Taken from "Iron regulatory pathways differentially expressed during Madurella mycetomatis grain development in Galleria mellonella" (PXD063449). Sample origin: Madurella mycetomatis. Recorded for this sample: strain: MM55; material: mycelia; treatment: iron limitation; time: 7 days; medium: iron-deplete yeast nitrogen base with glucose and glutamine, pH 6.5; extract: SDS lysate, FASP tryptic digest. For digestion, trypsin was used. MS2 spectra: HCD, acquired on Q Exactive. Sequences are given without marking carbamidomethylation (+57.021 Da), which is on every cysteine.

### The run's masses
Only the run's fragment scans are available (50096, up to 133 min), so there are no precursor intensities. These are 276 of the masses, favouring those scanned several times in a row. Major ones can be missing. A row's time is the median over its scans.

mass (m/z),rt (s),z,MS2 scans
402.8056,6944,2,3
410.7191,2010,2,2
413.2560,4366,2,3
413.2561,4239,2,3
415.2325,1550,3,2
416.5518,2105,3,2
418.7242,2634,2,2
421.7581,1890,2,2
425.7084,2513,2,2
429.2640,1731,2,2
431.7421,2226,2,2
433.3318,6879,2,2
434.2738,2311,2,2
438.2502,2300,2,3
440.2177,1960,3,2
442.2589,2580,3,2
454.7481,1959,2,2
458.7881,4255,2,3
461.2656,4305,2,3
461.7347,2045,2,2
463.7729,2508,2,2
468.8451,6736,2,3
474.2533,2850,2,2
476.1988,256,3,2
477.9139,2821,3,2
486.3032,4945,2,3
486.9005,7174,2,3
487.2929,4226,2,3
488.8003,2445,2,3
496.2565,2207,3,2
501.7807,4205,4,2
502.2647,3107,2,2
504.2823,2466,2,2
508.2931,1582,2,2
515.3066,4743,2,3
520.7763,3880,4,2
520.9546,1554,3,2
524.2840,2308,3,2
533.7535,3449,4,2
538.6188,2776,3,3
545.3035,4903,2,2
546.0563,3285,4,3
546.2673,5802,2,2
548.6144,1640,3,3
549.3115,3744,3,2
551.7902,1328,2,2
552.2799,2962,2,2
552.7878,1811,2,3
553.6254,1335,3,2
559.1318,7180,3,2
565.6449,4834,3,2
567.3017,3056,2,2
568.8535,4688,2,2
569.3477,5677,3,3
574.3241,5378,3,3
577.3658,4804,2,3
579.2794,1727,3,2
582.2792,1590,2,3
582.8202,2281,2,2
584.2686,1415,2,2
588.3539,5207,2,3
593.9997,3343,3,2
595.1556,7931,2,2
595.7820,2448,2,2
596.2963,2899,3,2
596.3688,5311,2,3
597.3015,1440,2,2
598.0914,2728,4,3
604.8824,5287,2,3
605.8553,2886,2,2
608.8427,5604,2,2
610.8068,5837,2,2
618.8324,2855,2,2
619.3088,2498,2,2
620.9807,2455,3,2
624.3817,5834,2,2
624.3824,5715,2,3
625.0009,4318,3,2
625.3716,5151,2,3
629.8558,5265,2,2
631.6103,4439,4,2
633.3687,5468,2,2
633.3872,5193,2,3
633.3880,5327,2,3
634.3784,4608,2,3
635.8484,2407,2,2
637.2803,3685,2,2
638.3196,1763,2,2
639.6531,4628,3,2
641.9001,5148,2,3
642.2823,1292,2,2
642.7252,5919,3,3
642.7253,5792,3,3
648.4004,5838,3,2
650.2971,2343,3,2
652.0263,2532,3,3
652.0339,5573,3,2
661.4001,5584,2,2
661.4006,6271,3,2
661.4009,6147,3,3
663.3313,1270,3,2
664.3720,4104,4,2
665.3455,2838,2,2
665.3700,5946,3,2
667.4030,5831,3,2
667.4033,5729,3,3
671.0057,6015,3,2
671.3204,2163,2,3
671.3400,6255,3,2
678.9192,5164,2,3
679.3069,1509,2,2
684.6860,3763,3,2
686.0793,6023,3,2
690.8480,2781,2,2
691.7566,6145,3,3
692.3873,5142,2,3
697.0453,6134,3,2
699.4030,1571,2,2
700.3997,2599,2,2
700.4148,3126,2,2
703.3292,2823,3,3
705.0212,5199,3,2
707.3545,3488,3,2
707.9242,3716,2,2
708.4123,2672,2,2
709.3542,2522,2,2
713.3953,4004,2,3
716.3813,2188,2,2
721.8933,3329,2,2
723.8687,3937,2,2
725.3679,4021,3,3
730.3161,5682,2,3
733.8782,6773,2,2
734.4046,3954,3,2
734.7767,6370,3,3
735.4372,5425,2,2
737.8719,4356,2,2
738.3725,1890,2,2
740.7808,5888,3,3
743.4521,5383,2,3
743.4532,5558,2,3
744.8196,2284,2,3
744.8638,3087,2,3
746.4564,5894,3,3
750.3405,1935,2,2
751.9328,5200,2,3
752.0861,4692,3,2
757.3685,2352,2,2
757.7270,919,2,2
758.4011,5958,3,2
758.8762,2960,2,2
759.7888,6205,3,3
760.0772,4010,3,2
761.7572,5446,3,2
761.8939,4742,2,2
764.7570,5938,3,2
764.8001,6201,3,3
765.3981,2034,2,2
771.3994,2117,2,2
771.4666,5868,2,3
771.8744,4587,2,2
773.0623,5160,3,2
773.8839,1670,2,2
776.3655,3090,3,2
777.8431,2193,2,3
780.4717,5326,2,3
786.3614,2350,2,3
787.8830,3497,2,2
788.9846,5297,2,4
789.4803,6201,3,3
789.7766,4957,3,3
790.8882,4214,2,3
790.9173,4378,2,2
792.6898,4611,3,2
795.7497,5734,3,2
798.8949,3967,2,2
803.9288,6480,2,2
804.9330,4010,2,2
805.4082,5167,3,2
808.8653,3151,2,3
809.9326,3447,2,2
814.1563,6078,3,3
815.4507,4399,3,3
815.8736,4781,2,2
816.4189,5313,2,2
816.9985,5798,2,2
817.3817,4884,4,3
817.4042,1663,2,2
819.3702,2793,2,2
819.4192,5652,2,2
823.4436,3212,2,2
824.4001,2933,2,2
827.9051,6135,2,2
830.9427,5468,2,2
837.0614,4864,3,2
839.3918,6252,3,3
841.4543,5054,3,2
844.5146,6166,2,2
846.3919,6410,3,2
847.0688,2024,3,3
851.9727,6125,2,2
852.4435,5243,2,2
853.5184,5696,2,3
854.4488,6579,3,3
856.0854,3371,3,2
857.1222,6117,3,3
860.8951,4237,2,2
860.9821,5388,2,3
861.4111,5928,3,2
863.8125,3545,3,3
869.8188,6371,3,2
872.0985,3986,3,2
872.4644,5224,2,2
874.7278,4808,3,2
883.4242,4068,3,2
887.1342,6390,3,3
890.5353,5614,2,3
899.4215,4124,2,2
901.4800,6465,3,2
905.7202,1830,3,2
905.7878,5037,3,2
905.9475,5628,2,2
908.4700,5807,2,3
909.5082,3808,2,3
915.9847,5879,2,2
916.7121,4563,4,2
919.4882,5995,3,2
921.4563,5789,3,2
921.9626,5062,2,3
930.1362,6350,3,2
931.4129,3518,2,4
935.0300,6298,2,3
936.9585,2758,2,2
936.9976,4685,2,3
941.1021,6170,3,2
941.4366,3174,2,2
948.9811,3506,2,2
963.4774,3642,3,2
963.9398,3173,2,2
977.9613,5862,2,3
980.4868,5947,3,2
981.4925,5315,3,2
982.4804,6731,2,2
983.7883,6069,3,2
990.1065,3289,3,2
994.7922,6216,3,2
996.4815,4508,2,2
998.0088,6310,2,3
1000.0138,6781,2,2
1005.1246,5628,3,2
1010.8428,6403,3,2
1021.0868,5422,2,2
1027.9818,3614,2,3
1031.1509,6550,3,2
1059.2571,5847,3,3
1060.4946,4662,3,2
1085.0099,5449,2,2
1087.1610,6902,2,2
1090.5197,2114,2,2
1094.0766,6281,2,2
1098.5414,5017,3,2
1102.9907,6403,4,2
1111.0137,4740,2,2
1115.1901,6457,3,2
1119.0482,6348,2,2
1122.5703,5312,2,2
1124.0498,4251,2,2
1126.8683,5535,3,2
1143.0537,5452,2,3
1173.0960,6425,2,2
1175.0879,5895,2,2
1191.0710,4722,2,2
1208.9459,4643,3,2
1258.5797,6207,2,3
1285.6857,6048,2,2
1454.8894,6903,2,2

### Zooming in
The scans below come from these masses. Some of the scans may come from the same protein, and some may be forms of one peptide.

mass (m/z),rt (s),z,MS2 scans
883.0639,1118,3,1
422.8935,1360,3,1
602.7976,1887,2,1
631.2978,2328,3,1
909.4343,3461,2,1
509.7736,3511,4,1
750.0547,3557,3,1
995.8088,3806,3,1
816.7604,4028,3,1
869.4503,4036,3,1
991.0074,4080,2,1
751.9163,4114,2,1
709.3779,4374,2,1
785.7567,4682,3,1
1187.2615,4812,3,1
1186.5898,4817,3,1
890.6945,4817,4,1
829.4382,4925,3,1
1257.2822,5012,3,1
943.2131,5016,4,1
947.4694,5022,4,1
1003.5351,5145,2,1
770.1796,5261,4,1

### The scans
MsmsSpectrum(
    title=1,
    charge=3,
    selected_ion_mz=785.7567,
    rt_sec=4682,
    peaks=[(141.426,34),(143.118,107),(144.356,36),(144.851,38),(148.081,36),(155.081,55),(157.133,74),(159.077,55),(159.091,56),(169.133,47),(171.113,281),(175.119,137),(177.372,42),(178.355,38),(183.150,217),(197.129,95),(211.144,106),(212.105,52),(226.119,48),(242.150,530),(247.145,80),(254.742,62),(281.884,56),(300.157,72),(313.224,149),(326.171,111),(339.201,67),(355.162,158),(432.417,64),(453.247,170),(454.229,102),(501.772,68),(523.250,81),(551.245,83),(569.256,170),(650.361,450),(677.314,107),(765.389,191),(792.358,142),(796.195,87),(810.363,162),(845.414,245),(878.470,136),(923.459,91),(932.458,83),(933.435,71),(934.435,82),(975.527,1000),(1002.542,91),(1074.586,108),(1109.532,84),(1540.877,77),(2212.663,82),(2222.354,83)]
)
Sequences that fit: {"VAAVPGAEVDASTLVPLDYAQLR": "90%"}
What each peak is: 975.527 = y8+ | 242.150 = b3+ | 650.361 = y5+ | 171.113 = b2+ | 183.150 = internal PL-CO | 765.389 = y6+ | 569.256 = internal PGAEVD | 355.162 = internal PGAE | 175.119 = y1+ | 878.470 = y7+ | 326.171 = internal PLD | 1074.586 = y9+ | 143.118 = a2+ | 211.144 = internal PL | 454.229 = internal PGAEV | 197.129 = internal VP | 300.157 = internal AEV | 339.201 = internal AAVP | 155.081 = internal PG | 159.077 = internal AS | 226.119 = internal PGA | 169.133 = internal VP-CO

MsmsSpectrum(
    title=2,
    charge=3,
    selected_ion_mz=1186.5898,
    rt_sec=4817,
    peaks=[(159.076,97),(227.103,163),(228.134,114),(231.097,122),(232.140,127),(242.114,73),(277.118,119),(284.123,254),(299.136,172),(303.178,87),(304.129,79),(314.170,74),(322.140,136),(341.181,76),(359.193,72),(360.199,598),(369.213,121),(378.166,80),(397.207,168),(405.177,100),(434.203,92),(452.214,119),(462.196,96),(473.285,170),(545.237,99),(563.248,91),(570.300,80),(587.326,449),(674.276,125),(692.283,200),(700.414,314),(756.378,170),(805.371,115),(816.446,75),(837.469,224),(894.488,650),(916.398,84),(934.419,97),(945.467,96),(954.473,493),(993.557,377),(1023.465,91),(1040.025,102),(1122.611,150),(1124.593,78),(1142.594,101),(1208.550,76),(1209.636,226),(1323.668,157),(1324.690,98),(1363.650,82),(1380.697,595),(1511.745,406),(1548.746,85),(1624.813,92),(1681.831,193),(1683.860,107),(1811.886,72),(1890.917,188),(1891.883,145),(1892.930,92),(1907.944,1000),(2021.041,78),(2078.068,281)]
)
Sequences that fit: {"SATGYTELEASSLAVGLPEGLMGNSEVGHLNIGAGR": "99%"}
What each peak is: 1907.944 = y19+ | 894.488 = y9+ | 360.199 = y4+ | 1380.697 = y14+ | 954.473 = y19++ | 587.326 = y6+ | 1511.745 = y15+ | 993.557 = y10+ | 700.414 = y7+ | 2078.068 = y21+ | 284.123 = internal PEG | 1209.636 = y12+ | 837.469 = y8+ | 692.283 = b7-H2O+ | 1681.831 = y17+ | 1890.917 = y19-NH3+ | 299.136 = b4-H2O+ | 473.285 = y5+ | 756.378 = y15++ | 397.207 = internal GLPE | 227.103 = internal PE | 1323.668 = y13+ | 1122.611 = y11+ | 322.140 = internal TGY | 232.140 = y2+ | 231.097 = internal TE | 805.371 = b8-H2O+ | 228.134 = internal LN | 159.076 = b2+ | 934.419 = b9-H2O+ | 945.467 = y19-H2O++ | 462.196 = b5-H2O+ | 1624.813 = y16+ | 563.248 = b6-H2O+ | 1023.465 = b10+ | 303.178 = y3+ | 1363.650 = b14-H2O+ | 570.300 = y6-NH3+ | 304.129 = internal TGY-H2O | 1124.593 = y23++ | 2021.041 = y20+ | 314.170 = internal LEA | 242.114 = b3-H2O+ | 359.193 = internal ASSL

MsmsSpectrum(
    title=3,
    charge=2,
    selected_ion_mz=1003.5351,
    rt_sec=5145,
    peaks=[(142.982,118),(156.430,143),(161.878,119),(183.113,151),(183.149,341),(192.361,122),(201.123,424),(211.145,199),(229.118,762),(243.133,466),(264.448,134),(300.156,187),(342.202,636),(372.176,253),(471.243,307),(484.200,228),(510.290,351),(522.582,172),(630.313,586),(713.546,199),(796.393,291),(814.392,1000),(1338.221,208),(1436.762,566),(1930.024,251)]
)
Sequences that fit: {"VELEVPILGELPSPEDAAK": "90%"}
What each peak is: 814.392 = y8+ | 229.118 = b2+ | 342.202 = b3+ | 630.313 = y6+ | 1436.762 = y14+ | 243.133 = internal EL | 201.123 = a2+ | 510.290 = internal PILGE | 183.149 = internal PI-CO | 471.243 = b4+ | 372.176 = internal ELE | 484.200 = internal PEDAA | 211.145 = internal PI | 300.156 = internal LGE

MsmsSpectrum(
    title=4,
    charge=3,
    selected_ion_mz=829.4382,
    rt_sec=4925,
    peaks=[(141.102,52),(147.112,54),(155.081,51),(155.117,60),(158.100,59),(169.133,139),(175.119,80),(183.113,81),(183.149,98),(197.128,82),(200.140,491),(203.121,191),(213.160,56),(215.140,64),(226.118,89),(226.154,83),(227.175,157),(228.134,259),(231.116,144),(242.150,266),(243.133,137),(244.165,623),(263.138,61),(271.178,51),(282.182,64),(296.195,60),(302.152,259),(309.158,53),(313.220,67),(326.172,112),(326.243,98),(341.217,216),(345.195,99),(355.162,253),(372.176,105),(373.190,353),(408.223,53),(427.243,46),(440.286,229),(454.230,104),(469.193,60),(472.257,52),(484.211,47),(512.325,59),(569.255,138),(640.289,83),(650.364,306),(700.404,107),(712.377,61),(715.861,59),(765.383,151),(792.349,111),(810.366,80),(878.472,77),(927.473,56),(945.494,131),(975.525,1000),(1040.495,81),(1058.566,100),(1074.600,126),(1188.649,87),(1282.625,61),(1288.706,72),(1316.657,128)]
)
Compared with scan 1, the neutral mass is about 131.04 Da heavier. Shared peaks include scan 1's y1+, y5+, y6+, y7+, y8+ and y9+. Shifted by that mass: scan 1's b2+ to 302.152 (b3+ here), b3+ to 373.190 (b4+ here).
Sequences that fit: {"MVAAVPGAEVDASTLVPLDYAQLR": "99%"}
What each peak is: 975.525 = y8+ | 373.190 = b4+ | 650.364 = y5+ | 242.150 = internal VAA | 302.152 = b3+ | 355.162 = internal PGAE | 341.217 = internal VAAV | 203.121 = a2+ | 765.383 = y6+ | 231.116 = b2+ | 569.255 = internal PGAEVD | 1074.600 = y9+ | 326.172 = internal PLD | 454.230 = internal PGAEV | 345.195 = a4+ | 226.118 = internal PGA | 1040.495 = b11+ | 175.119 = y1+ | 878.472 = y7+ | 1288.706 = y11+ | 472.257 = b5+ | 271.178 = y2-NH3+

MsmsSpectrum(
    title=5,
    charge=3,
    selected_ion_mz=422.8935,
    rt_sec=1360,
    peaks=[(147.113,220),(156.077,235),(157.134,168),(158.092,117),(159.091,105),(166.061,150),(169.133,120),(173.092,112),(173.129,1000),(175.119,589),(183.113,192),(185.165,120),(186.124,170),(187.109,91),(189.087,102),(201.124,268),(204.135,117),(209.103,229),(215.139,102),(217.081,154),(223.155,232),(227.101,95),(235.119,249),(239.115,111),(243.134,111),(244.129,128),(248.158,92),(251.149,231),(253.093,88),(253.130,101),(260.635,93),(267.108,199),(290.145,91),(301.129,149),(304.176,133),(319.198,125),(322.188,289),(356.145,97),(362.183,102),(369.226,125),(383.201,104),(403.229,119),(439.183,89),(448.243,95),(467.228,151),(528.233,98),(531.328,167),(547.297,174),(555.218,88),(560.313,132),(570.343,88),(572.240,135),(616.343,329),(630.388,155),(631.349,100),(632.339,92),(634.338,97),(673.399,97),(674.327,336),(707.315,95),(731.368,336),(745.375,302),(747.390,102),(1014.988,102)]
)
Sequences that fit: {"SLALHAPEETAK": "80%"}
What each peak is: 173.129 = a2+ | 674.327 = y6+ | 745.375 = y7+ | 322.188 = internal ALH | 201.124 = b2+ | 147.113 = y1+ | 183.113 = b2-H2O+ | 319.198 = y3+ | 528.233 = internal PEETA | 356.145 = internal PEE | 448.243 = y4+

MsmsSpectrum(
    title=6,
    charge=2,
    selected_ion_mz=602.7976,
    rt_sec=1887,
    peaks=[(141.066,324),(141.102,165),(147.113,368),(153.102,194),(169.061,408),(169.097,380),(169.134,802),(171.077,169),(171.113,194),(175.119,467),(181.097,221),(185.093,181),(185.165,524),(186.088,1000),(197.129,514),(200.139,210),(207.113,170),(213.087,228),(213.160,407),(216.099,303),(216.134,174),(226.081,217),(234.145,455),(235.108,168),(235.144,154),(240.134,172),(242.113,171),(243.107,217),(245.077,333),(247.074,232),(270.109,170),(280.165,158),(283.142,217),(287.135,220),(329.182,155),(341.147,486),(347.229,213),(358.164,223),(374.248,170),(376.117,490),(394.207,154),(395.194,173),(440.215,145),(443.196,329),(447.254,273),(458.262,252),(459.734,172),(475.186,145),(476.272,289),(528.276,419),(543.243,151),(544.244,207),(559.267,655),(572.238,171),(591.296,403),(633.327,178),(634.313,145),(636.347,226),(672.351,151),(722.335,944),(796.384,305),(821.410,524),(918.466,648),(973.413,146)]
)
Sequences that fit: {"ANTPVMDELSK": "99%"}
What each peak is: 186.088 = b2+ | 722.335 = y6+ | 918.466 = y8+ | 821.410 = y7+ | 376.117 = internal MDE | 234.145 = y2+ | 169.061 = b2-NH3+ | 591.296 = y5+ | 147.113 = y1+ | 443.196 = internal PVMD | 476.272 = y4+ | 458.262 = y4-H2O+ | 358.164 = internal DEL | 287.135 = b3+ | 347.229 = y3+ | 216.134 = y2-H2O+ | 459.734 = y8++ | 572.238 = internal PVMDE | 270.109 = b3-NH3+ | 475.186 = internal VMDE

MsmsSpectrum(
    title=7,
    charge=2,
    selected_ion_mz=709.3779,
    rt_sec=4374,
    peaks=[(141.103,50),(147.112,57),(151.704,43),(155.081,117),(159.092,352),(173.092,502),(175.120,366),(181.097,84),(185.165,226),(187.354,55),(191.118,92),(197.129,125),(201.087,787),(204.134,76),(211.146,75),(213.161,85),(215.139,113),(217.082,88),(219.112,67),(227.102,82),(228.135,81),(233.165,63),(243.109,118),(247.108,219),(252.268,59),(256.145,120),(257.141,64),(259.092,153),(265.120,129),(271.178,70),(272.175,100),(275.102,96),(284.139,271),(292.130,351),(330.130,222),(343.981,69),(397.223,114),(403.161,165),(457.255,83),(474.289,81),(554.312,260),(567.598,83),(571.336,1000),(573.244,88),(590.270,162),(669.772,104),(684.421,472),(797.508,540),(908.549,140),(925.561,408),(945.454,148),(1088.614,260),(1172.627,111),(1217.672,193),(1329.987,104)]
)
Sequences that fit: {"AEEYQILPWIR": "99%"}
What each peak is: 571.336 = y4+ | 201.087 = b2+ | 797.508 = y6+ | 173.092 = a2+ | 684.421 = y5+ | 925.561 = y7+ | 175.120 = y1+ | 159.092 = W immonium | 292.130 = internal YQ | 284.139 = internal PW | 554.312 = y4-NH3+ | 330.130 = b3+ | 1217.672 = y9+ | 259.092 = internal EE | 256.145 = internal PW-CO | 397.223 = internal LPW | 457.255 = y3-NH3+ | 474.289 = y3+ | 211.146 = internal LP | 271.178 = y2-NH3+

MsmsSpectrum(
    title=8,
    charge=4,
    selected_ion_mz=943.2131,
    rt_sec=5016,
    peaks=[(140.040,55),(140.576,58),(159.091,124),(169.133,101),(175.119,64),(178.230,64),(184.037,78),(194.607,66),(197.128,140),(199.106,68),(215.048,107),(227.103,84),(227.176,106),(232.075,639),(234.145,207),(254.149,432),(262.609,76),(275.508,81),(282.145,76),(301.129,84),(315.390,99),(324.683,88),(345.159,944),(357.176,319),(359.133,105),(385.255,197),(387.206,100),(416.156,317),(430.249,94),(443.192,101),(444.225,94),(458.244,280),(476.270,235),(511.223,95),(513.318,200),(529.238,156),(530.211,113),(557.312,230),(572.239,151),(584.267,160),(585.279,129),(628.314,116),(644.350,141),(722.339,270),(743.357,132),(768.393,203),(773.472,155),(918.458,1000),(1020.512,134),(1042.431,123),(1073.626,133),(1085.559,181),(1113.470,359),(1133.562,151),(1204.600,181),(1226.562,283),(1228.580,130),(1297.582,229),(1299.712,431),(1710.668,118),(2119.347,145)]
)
Relative to scan 6, the neutral mass is about 2565.24 Da heavier. The peaks in common include scan 6's y2+, y4+, y6+ and y8+.
Sequences that fit: {"ACLIVIDGWGIPSEESPKDGDAIAAANTPVMDELSK": "90%"}
What each peak is: 918.458 = y8+ | 345.159 = b3+ | 232.075 = b2+ | 357.176 = internal GDAI | 416.156 = internal DGWG | 458.244 = b4+ | 722.339 = y6+ | 476.270 = y4+ | 557.312 = b5+ | 234.145 = y2+ | 1204.600 = y11+ | 584.267 = internal PKDGDA | 1133.562 = y10+ | 572.239 = internal PVMDE | 159.091 = W immonium | 530.211 = internal PSEES | 359.133 = internal DGW | 387.206 = internal CLI | 430.249 = a4+ | 301.129 = internal GWG

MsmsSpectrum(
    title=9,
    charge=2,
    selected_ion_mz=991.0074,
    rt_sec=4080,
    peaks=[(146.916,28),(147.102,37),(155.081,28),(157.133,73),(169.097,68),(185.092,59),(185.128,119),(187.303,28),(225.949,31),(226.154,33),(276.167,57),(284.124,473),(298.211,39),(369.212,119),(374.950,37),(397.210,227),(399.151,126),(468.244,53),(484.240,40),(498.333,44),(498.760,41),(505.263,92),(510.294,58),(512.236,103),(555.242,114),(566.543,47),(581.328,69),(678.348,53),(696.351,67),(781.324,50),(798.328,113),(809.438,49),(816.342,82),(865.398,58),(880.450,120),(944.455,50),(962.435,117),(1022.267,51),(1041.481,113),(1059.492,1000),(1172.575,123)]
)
Sequences that fit: {"ALLDPADILPPTGSDSSSPK": "99%"}
What each peak is: 1059.492 = y11+ | 284.124 = internal DPA | 397.210 = internal LDPA | 399.151 = internal DPAD | 1172.575 = y12+ | 185.128 = b2+ | 962.435 = y10+ | 555.242 = internal PPTGSD | 1041.481 = y11-H2O+ | 505.263 = y5+ | 157.133 = a2+ | 581.328 = b6+ | 169.097 = internal PA | 696.351 = b7+ | 185.092 = internal SP | 865.398 = y9+ | 510.294 = b5+ | 678.348 = b7-H2O+ | 809.438 = b8+ | 298.211 = b3+ | 226.154 = y2-H2O+

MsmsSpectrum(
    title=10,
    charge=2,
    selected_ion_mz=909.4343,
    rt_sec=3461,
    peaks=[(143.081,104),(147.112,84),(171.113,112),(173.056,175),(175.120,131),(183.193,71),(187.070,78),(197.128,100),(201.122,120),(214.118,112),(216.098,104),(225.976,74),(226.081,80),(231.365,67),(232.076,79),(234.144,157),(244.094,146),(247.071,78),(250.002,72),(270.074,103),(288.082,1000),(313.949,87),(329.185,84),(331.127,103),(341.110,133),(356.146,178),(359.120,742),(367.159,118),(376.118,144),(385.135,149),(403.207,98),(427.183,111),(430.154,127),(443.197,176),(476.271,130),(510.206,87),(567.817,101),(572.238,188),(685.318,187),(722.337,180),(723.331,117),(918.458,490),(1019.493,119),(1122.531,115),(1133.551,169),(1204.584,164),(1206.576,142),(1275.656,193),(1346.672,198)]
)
Against scan 6, the neutral mass is about 613.27 Da heavier. Recurring here: that scan's y1+, y2+, y4+, y6+ and y8+. Shifted by that mass: scan 6's y5+ to 1204.584 (y11+ here).
Sequences that fit: {"DGDAIAAANTPVMDELSK": "99%"}
What each peak is: 288.082 = b3+ | 359.120 = b4+ | 918.458 = y8+ | 1346.672 = y13+ | 572.238 = internal PVMDE | 685.318 = b8+ | 722.337 = y6+ | 443.197 = internal PVMD | 173.056 = b2+ | 1133.551 = y10+ | 1204.584 = y11+ | 234.144 = y2+ | 244.094 = internal GDA | 376.118 = internal MDE | 341.110 = b4-H2O+ | 476.271 = y4+ | 201.122 = internal LS | 1019.493 = y9+ | 214.118 = internal AAA | 216.098 = internal NT | 143.081 = internal AA | 331.127 = a4+ | 270.074 = b3-H2O+ | 197.128 = internal PV | 147.112 = y1+ | 187.070 = internal DA

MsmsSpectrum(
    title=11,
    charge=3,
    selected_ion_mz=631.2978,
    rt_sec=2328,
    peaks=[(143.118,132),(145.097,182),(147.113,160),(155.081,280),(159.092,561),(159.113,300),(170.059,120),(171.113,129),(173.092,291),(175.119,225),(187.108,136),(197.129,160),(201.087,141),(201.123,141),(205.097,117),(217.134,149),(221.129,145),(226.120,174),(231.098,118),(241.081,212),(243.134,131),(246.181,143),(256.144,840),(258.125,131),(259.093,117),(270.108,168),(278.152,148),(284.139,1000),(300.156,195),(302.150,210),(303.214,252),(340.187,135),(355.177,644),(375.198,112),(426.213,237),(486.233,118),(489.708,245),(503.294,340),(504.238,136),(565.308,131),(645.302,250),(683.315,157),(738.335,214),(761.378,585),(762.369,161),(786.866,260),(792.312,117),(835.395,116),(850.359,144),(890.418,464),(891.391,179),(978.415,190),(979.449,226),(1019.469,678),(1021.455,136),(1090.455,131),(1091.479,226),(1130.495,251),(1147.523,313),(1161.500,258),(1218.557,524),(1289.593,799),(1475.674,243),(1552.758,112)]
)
Sequences that fit: {"ATFPWAAQEEEEAERK": "99%"}
What each peak is: 284.139 = internal PW | 256.144 = internal PW-CO | 1289.593 = y11+ | 1019.469 = y8+ | 355.177 = internal PWA | 761.378 = y6+ | 159.092 = W immonium | 1218.557 = y10+ | 890.418 = y7+ | 503.294 = y4+ | 1147.523 = y9+ | 173.092 = b2+ | 155.081 = b2-H2O+ | 786.866 = y13++ | 303.214 = y2+ | 1130.495 = y9-NH3+ | 645.302 = y11++ | 1475.674 = y12+ | 426.213 = internal PWAA | 738.335 = y12++ | 241.081 = internal EE-H2O | 302.150 = b3-H2O+ | 145.097 = a2+ | 147.113 = y1+ | 683.315 = internal PWAAQE | 201.087 = internal EA | 258.125 = internal WA | 486.233 = internal EAER | 231.098 = internal EE-CO | 259.093 = internal EE

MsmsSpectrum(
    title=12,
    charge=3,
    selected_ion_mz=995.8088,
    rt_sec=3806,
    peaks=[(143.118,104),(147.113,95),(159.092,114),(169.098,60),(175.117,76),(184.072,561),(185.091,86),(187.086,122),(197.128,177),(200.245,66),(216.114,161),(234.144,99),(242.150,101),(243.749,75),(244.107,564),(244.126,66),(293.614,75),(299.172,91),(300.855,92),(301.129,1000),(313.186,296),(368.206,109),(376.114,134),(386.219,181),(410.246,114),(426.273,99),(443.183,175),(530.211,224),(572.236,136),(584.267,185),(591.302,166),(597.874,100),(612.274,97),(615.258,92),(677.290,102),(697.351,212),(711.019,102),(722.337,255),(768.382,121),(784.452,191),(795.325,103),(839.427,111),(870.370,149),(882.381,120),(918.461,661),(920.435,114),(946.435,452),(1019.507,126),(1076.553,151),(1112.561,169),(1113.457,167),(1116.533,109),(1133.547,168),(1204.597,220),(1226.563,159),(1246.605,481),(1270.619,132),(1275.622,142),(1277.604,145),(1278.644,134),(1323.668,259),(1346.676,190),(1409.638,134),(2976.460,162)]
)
Relative to scan 8, this peptide measures about 784.42 Da lighter. Recurring here: that scan's y2+, y6+, y8+, y10+ and y11+.
Sequences that fit: {"GWGIPSEESPKDGDAIAAANTPVMDELSK": "90%"}
What each peak is: 301.129 = b3+ | 918.461 = y8+ | 244.107 = b2+ | 313.186 = internal SPK | 722.337 = y6+ | 530.211 = internal PSEES | 1204.597 = y11+ | 584.267 = internal PKDGDA | 1133.547 = y10+ | 591.302 = y5+ | 216.114 = a2+ | 1277.604 = y25-H2O++ | 1275.622 = y12+ | 572.236 = internal PVMDE | 376.114 = internal MDE | 1019.507 = y9+ | 159.092 = W immonium | 234.144 = y2+ | 147.113 = y1+

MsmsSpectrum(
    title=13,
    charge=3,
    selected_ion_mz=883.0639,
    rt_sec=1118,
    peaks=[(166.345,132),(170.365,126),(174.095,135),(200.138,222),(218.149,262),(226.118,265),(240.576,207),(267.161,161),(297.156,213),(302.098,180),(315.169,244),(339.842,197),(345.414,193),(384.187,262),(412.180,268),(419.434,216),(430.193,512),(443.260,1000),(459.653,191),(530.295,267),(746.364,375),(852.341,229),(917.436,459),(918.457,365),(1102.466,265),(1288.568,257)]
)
Sequences that fit: {"KADDIAQDEDKENEQGNSESPQAK as its M+1 isotope": "90%"}
What each peak is: 443.260 = y4+ | 430.193 = b4+ | 917.436 = y9+ | 746.364 = y7+ | 412.180 = b4-H2O+ | 530.295 = y5+ | 226.118 = internal PQ | 1102.466 = b20++ | 218.149 = y2+ | 384.187 = internal SPQA | 1288.568 = y12+ | 315.169 = b3+ | 200.138 = b2+ | 297.156 = b3-H2O+ | 302.098 = internal ADD

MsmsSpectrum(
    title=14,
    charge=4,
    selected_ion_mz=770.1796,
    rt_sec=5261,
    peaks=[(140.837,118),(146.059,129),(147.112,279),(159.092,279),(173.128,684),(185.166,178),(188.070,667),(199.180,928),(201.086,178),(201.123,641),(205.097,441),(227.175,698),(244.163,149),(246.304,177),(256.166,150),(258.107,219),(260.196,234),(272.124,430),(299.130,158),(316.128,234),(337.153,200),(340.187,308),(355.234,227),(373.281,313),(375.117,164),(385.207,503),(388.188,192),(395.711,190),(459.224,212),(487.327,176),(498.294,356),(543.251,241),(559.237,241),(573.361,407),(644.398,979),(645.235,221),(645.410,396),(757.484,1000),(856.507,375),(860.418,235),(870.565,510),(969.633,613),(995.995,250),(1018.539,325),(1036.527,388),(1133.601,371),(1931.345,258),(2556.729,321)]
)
Sequences that fit: no reliable match

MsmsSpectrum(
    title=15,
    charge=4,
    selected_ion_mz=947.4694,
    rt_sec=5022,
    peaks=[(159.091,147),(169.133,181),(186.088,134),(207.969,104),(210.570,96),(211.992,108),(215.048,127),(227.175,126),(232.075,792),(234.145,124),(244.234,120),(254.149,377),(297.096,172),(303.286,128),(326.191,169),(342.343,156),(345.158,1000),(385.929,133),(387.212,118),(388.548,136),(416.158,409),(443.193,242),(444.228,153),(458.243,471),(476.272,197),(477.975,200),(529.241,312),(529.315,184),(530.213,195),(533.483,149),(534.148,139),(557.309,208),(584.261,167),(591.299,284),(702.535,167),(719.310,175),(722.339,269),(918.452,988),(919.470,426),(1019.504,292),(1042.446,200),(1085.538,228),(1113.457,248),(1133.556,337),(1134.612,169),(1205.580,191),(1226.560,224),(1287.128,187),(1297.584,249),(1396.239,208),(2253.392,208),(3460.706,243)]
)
Sequences that fit: {"ACLIVIDGWGIPSEESP(ox)KDGDAIAAANTPVMDELSK as its M+1 isotope": "30%", "ACLIVIDGWGIP(ox)SEESPKDGDAIAAANTPVMDELSK as its M+1 isotope": "30%", "ACLIVIDGW(ox)GIPSEESPKDGDAIAAANTPVMDELSK as its M+1 isotope": "25%"}
Too few site-determining ions to place the modification firmly.
What each peak is under the best match: 345.158 = b3+ | 918.452 = y8+ | 232.075 = b2+ | 458.243 = b4+ | 416.158 = internal DGWG | 1133.556 = y10+ | 1019.504 = y9+ | 591.299 = y5+ | 722.339 = y6+ | 443.193 = internal PVMD | 1085.538 = b10+ | 557.309 = b5+ | 476.272 = y4+ | 530.213 = internal PSEES | 529.315 = a5+ | 159.091 = W immonium | 186.088 = internal AN | 227.175 = internal LI | 234.145 = y2+

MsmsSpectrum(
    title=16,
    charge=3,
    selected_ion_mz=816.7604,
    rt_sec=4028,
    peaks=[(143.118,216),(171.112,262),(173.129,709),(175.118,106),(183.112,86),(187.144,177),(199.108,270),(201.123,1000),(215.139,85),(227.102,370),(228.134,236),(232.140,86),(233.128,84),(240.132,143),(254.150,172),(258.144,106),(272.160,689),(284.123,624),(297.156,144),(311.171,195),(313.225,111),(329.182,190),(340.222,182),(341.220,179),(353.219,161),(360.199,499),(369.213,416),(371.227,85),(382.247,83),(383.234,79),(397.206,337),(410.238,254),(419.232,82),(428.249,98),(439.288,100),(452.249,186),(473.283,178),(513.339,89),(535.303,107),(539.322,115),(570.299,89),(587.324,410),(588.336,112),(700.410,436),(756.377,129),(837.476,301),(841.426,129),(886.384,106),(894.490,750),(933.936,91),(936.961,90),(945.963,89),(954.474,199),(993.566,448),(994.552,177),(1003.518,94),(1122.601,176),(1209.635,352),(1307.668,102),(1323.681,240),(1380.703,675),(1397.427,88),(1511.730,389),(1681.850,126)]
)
Against scan 2, the neutral mass is about 1109.49 Da lighter. Recurring here: that scan's y11+, y12+, y13+, y14+, y15+, y15++, y17+ and y19++.
Sequences that fit: {"SLAVGLPEGLMGNSEVGHLNIGAGR": "99%"}
What each peak is: 201.123 = b2+ | 894.490 = y9+ | 173.129 = a2+ | 272.160 = b3+ | 1380.703 = y14+ | 284.123 = internal PEG | 360.199 = y4+ | 993.566 = y10+ | 700.410 = y7+ | 587.324 = y6+ | 1511.730 = y15+ | 227.102 = internal PE | 1209.635 = y12+ | 397.206 = internal GLPE | 837.476 = y8+ | 199.108 = internal PE-CO | 171.112 = internal AV | 410.238 = b5-H2O+ | 1323.681 = y13+ | 228.134 = internal LN | 143.118 = internal AV-CO | 954.474 = y19++ | 341.220 = internal LNI | 473.283 = y5+ | 1122.601 = y11+ | 254.150 = b3-H2O+ | 353.219 = b4-H2O+ | 756.377 = y15++ | 841.426 = y17++ | 1681.850 = y17+ | 175.118 = y1+ | 428.249 = b5+ | 570.299 = y6-NH3+ | 945.963 = y19-NH3++ | 183.112 = b2-H2O+ | 232.140 = y2+ | 371.227 = b4+ | 419.232 = y8++

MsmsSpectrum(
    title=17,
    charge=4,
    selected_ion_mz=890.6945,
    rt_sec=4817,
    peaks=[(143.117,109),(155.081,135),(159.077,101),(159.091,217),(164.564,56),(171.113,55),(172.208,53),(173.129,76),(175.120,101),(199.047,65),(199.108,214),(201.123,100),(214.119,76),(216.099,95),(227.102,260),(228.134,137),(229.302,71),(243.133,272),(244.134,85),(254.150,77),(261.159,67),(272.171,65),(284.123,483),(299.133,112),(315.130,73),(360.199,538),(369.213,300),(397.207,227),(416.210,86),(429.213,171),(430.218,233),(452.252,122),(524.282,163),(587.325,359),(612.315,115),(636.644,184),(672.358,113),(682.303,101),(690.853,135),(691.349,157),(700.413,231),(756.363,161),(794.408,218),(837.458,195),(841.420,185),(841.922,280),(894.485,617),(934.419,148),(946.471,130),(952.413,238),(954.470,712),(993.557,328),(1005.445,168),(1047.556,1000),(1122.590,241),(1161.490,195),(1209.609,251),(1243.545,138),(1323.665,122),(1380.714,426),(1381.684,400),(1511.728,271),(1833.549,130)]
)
Sequences that fit: {"SATGYTELEASSLAVGLPEGLMGNSEVGHLNIGAGR as its M+2 isotope": "90%"}
What each peak is: 954.470 = y19++ | 894.485 = y9+ | 360.199 = y4+ | 284.123 = internal PEG | 1380.714 = y14+ | 587.325 = y6+ | 993.557 = y10+ | 841.922 = y17++ isotope | 243.133 = internal EL | 1511.728 = y15+ | 227.102 = internal PE | 1209.609 = y12+ | 1122.590 = y11+ | 952.413 = b9+ | 700.413 = y7+ | 397.207 = internal GLPE | 199.108 = internal PE-CO | 837.458 = y8+ | 841.420 = y17++ | 636.644 = y19+++ | 1005.445 = b10-H2O+ | 756.363 = y15++ | 691.349 = y14++ isotope | 934.419 = b9-H2O+ | 228.134 = internal LN | 690.853 = y14++ | 1323.665 = y13+ | 299.133 = b4-H2O+ | 143.117 = internal AV-CO | 175.120 = y1+ | 159.077 = b2+ | 201.123 = internal SL | 244.134 = internal EL isotope | 173.129 = internal SL-CO | 171.113 = internal AV

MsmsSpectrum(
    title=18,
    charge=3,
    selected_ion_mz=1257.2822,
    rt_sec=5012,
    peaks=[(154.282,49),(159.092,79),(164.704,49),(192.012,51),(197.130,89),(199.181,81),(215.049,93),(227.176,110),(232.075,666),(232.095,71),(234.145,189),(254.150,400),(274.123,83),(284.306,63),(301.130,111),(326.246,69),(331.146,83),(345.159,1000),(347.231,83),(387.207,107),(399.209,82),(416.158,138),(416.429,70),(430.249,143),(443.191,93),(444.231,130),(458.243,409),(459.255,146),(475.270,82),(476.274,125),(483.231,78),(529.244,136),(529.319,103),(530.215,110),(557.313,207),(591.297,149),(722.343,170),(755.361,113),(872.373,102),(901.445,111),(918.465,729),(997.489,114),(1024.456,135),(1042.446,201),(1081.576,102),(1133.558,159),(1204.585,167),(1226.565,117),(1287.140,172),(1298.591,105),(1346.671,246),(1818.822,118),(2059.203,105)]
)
Same neutral mass as scan 8, at another charge and at about the same time. Shared peaks include scan 8's b4+, b5+, y2+, y4+, y6+, y8+, y10+ and y11+.
Sequences that fit: {"ACLIVIDGWGIPSEESPKDGDAIAAANTPVMDELSK": "90%"}
What each peak is: 345.159 = b3+ | 918.465 = y8+ | 232.075 = b2+ | 458.243 = b4+ | 1346.671 = y13+ | 557.313 = b5+ | 234.145 = y2+ | 722.343 = y6+ | 1204.585 = y11+ | 1133.558 = y10+ | 591.297 = y5+ | 430.249 = a4+ | 416.158 = internal DGWG | 476.274 = y4+ | 901.445 = y8-NH3+ | 301.130 = internal GWG | 227.176 = internal LI | 387.207 = internal CLI | 529.319 = a5+ | 197.130 = internal PV | 274.123 = internal CL | 347.231 = y3+ | 199.181 = internal LI-CO | 159.092 = W immonium | 326.246 = internal LIV

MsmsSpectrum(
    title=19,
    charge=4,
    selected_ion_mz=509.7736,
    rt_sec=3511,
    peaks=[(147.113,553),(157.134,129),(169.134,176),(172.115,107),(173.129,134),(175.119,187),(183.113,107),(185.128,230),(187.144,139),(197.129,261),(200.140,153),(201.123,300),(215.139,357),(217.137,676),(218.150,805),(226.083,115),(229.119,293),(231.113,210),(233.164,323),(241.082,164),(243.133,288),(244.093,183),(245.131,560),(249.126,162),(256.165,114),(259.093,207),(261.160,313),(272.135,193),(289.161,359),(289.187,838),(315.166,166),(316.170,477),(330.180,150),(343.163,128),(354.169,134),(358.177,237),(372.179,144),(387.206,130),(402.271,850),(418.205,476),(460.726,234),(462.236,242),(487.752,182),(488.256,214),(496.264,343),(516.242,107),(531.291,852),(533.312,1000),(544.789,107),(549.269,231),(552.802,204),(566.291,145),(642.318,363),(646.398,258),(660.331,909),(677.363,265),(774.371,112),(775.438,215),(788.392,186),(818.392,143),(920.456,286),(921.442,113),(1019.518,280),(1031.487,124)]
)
Sequences that fit: {"KGEFSKNEVIEEIMLAAK": "99%"}
What each peak is: 533.312 = y5+ | 660.331 = b6-NH3+ | 402.271 = y4+ | 289.187 = y3+ | 218.150 = y2+ | 217.137 = internal IM-CO | 245.131 = internal IM | 147.113 = y1+ | 316.170 = internal MLA | 215.139 = internal IE-CO | 201.123 = y2-NH3+ | 229.119 = internal EV | 243.133 = internal IE | 920.456 = b8+ | 1019.518 = b9+ | 677.363 = b6+ | 646.398 = y6+ | 462.236 = b4+ | 460.726 = b8++ | 549.269 = b5+ | 185.128 = internal LA | 775.438 = y7+ | 259.093 = internal EE | 244.093 = internal NE | 315.166 = b3+ | 241.082 = internal EE-H2O | 200.140 = y2-H2O+ | 330.180 = b6-H2O++ | 372.179 = internal IEE | 354.169 = internal IEE-H2O | 387.206 = b7-H2O++ | 157.134 = internal LA-CO | 343.163 = internal NEV | 226.083 = internal NE-H2O | 256.165 = internal LAA | 774.371 = b7-NH3+

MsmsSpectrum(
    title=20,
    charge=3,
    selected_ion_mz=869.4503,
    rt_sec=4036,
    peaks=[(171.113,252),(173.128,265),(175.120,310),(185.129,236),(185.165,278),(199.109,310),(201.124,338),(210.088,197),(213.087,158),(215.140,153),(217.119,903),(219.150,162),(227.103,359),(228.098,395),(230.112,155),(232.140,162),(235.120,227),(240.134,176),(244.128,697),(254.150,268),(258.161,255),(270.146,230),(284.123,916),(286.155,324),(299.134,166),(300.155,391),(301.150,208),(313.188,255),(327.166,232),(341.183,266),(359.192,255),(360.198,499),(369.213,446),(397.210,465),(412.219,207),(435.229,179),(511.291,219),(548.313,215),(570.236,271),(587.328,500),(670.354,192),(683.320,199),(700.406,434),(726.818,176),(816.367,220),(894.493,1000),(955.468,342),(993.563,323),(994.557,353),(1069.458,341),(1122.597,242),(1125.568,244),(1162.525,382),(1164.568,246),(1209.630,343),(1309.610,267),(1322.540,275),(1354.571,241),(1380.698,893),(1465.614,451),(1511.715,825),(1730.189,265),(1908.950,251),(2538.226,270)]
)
Against scan 16, this peptide measures about 158.07 Da heavier. The peaks in common include that scan's y6+, y7+, y9+, y10+, y11+, y12+, y14+ and y15+. Shifted by that mass: scan 16's b2+ to 359.192 (b4+ here).
Sequences that fit: {"ASSLAVGLPEGLMGNSEVGHLNIGAGR": "90%"}
What each peak is: 894.493 = y9+ | 284.123 = internal PEG | 1380.698 = y14+ | 1511.715 = y15+ | 587.328 = y6+ | 360.198 = y4+ | 397.210 = internal GLPE | 700.406 = y7+ | 228.098 = b3-H2O+ | 300.155 = internal EGL | 1209.630 = y12+ | 286.155 = y3-NH3+ | 993.563 = y10+ | 175.120 = y1+ | 341.183 = b4-H2O+ | 359.192 = b4+ | 1122.597 = y11+ | 511.291 = b6-H2O+ | 412.219 = b5-H2O+ | 232.140 = y2+

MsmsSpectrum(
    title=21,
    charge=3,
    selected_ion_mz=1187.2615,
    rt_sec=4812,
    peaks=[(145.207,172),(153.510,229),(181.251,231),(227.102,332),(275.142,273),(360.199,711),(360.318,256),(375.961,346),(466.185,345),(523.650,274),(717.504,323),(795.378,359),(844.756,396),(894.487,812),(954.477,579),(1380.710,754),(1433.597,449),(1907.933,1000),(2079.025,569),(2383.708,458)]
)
Sequences that fit: {"SATGYTELEASSLAVGLPEGLMGNSEVGHLNIGAGR as its M+2 isotope": "60%"}
What each peak is: 1907.933 = y19+ | 894.487 = y9+ | 1380.710 = y14+ | 360.199 = y4+ | 954.477 = y19++ | 227.102 = internal PE

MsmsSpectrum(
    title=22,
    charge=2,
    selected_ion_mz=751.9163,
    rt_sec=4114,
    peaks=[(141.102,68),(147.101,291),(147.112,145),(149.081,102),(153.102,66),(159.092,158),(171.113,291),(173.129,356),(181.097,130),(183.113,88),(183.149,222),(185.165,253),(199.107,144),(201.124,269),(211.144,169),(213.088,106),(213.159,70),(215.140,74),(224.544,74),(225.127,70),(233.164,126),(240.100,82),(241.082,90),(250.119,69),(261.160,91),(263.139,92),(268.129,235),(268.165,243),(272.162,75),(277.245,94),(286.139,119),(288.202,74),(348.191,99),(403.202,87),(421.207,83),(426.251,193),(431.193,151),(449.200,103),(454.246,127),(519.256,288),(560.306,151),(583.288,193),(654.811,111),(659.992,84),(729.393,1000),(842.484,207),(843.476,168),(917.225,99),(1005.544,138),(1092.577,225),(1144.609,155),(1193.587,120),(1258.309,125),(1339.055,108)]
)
Sequences that fit: {"IVPTSYLPLGWEK": "99%"}
What each peak is: 729.393 = y6+ | 519.256 = y4+ | 185.165 = a2+ | 268.165 = internal PLG | 268.129 = internal PTS-H2O | 1092.577 = y9+ | 842.484 = y7+ | 583.288 = internal PLGWE | 159.092 = W immonium | 147.112 = y1+ | 1005.544 = y8+ | 454.246 = internal PLGW | 286.139 = internal PTS | 449.200 = internal PTSY | 213.159 = b2+

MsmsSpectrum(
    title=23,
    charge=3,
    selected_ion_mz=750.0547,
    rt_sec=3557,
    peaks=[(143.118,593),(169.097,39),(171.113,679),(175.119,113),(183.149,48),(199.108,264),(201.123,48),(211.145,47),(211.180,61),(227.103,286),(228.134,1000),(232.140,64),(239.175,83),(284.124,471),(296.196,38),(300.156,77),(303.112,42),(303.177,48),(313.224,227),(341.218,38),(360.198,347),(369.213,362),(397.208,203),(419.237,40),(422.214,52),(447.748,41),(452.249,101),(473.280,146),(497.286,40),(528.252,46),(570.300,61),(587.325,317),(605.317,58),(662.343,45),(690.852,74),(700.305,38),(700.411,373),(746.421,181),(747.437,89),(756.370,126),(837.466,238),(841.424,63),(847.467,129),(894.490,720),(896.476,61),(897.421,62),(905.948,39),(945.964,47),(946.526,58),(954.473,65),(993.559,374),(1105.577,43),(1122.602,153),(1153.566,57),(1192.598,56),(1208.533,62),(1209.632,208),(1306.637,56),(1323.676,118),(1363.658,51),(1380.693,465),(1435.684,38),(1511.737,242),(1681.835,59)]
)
Compared with scan 16, this peptide measures about 200.12 Da lighter. Shared peaks include that scan's y12+, y13+, y14+, y15+, y15++, y17+, y17++ and y19++. Moved by the same mass: scan 16's b4+ to 171.113 (b2+ here), b5+ to 228.134 (b3+ here).
Sequences that fit: {"AVGLPEGLMGNSEVGHLNIGAGR": "99%"}
What each peak is: 228.134 = b3+ | 894.490 = y9+ | 171.113 = b2+ | 143.118 = a2+ | 284.124 = internal PEG | 1380.693 = y14+ | 993.559 = y10+ | 700.411 = y7+ | 360.198 = y4+ | 587.325 = y6+ | 227.103 = internal PE | 199.108 = internal PE-CO | 1511.737 = y15+ | 837.466 = y8+ | 313.224 = a4+ | 1209.632 = y12+ | 397.208 = internal GLPE | 1122.602 = y11+ | 473.280 = y5+ | 756.370 = y15++ | 1323.676 = y13+ | 175.119 = y1+ | 300.156 = internal EGL | 690.852 = y14++ | 954.473 = y19++ | 232.140 = y2+ | 841.424 = y17++ | 570.300 = y6-NH3+ | 1681.835 = y17+ | 605.317 = y12++ | 1192.598 = y12-NH3+ | 1306.637 = y13-NH3+ | 422.214 = internal GHLN | 1363.658 = y14-NH3+ | 183.149 = internal LP-CO | 303.177 = y3+ | 945.964 = y19-NH3++ | 211.145 = internal LP | 528.252 = internal PEGLM | 662.343 = y13++ | 1105.577 = y11-NH3+ | 303.112 = internal MGN | 447.748 = y9++ | 419.237 = y8++ | 497.286 = y10++ | 905.948 = y18++ | 341.218 = b4+

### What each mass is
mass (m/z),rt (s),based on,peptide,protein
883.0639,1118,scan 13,KADDIAQDEDKENEQGNSESPQAK as its M+1 isotope,Bouquet formation protein 4 (A0A175WDB4)
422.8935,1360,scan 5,SLALHAPEETAK (uncertain),"Endoplasmic reticulum-Golgi intermediate compartment protein (A0A175W9Z8), if the peptide is right"
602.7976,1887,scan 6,ANTPVMDELSK,"2,3-bisphosphoglycerate-independent phosphoglycerate mutase (A0A175VZ47)"
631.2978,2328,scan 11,ATFPWAAQEEEEAERK,Bouquet formation protein 4 (A0A175WDB4)
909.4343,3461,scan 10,DGDAIAAANTPVMDELSK,"2,3-bisphosphoglycerate-independent phosphoglycerate mutase (A0A175VZ47)"
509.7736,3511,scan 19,KGEFSKNEVIEEIMLAAK,"2,3-bisphosphoglycerate-independent phosphoglycerate mutase (A0A175VZ47)"
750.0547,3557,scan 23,AVGLPEGLMGNSEVGHLNIGAGR,"2,3-bisphosphoglycerate-independent phosphoglycerate mutase (A0A175VZ47)"
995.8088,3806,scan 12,GWGIPSEESPKDGDAIAAANTPVMDELSK,"2,3-bisphosphoglycerate-independent phosphoglycerate mutase (A0A175VZ47)"
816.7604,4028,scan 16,SLAVGLPEGLMGNSEVGHLNIGAGR,"2,3-bisphosphoglycerate-independent phosphoglycerate mutase (A0A175VZ47)"
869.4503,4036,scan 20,ASSLAVGLPEGLMGNSEVGHLNIGAGR,"2,3-bisphosphoglycerate-independent phosphoglycerate mutase (A0A175VZ47)"
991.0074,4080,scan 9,ALLDPADILPPTGSDSSSPK,Bouquet formation protein 4 (A0A175WDB4)
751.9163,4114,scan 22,IVPTSYLPLGWEK,Endoplasmic reticulum-Golgi intermediate compartment protein (A0A175W9Z8)
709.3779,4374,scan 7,AEEYQILPWIR,Bouquet formation protein 4 (A0A175WDB4)
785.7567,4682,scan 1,VAAVPGAEVDASTLVPLDYAQLR,Bouquet formation protein 4 (A0A175WDB4)
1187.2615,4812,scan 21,SATGYTELEASSLAVGLPEGLMGNSEVGHLNIGAGR as its M+2 isotope (uncertain),"2,3-bisphosphoglycerate-independent phosphoglycerate mutase (A0A175VZ47), if the peptide is right"
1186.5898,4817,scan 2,SATGYTELEASSLAVGLPEGLMGNSEVGHLNIGAGR,"2,3-bisphosphoglycerate-independent phosphoglycerate mutase (A0A175VZ47)"
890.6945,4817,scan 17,SATGYTELEASSLAVGLPEGLMGNSEVGHLNIGAGR as its M+2 isotope,"2,3-bisphosphoglycerate-independent phosphoglycerate mutase (A0A175VZ47)"
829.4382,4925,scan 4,MVAAVPGAEVDASTLVPLDYAQLR,Bouquet formation protein 4 (A0A175WDB4)
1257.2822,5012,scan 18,ACLIVIDGWGIPSEESPKDGDAIAAANTPVMDELSK,"2,3-bisphosphoglycerate-independent phosphoglycerate mutase (A0A175VZ47)"
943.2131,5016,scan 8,ACLIVIDGWGIPSEESPKDGDAIAAANTPVMDELSK,"2,3-bisphosphoglycerate-independent phosphoglycerate mutase (A0A175VZ47)"
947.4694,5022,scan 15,ACLIVIDGWGIPSEESP(ox)KDGDAIAAANTPVMDELSK as its M+1 isotope (site uncertain),"2,3-bisphosphoglycerate-independent phosphoglycerate mutase (A0A175VZ47)"
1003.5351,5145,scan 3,VELEVPILGELPSPEDAAK,Bouquet formation protein 4 (A0A175WDB4)
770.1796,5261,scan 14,unknown,-

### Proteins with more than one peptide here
- Scans 1, 3, 4, 7, 9, 11 and 13: 7 peptides of Bouquet formation protein 4 (MMYC01_201582, A0A175WDB4). These scans cover residues 40-63, 101-116, 143-173, 323-341 and 372-395 of its 440 residues.
- Scans 2, 6, 8, 10, 12, 15, 16, 17, 18, 19, 20 and 23: 9 peptides of 2,3-bisphosphoglycerate-independent phosphoglycerate mutase (MMYC01_206046, A0A175VZ47). These scans cover residues 7-78 and 93-110 of its 519 residues. Scan 21 may belong here too.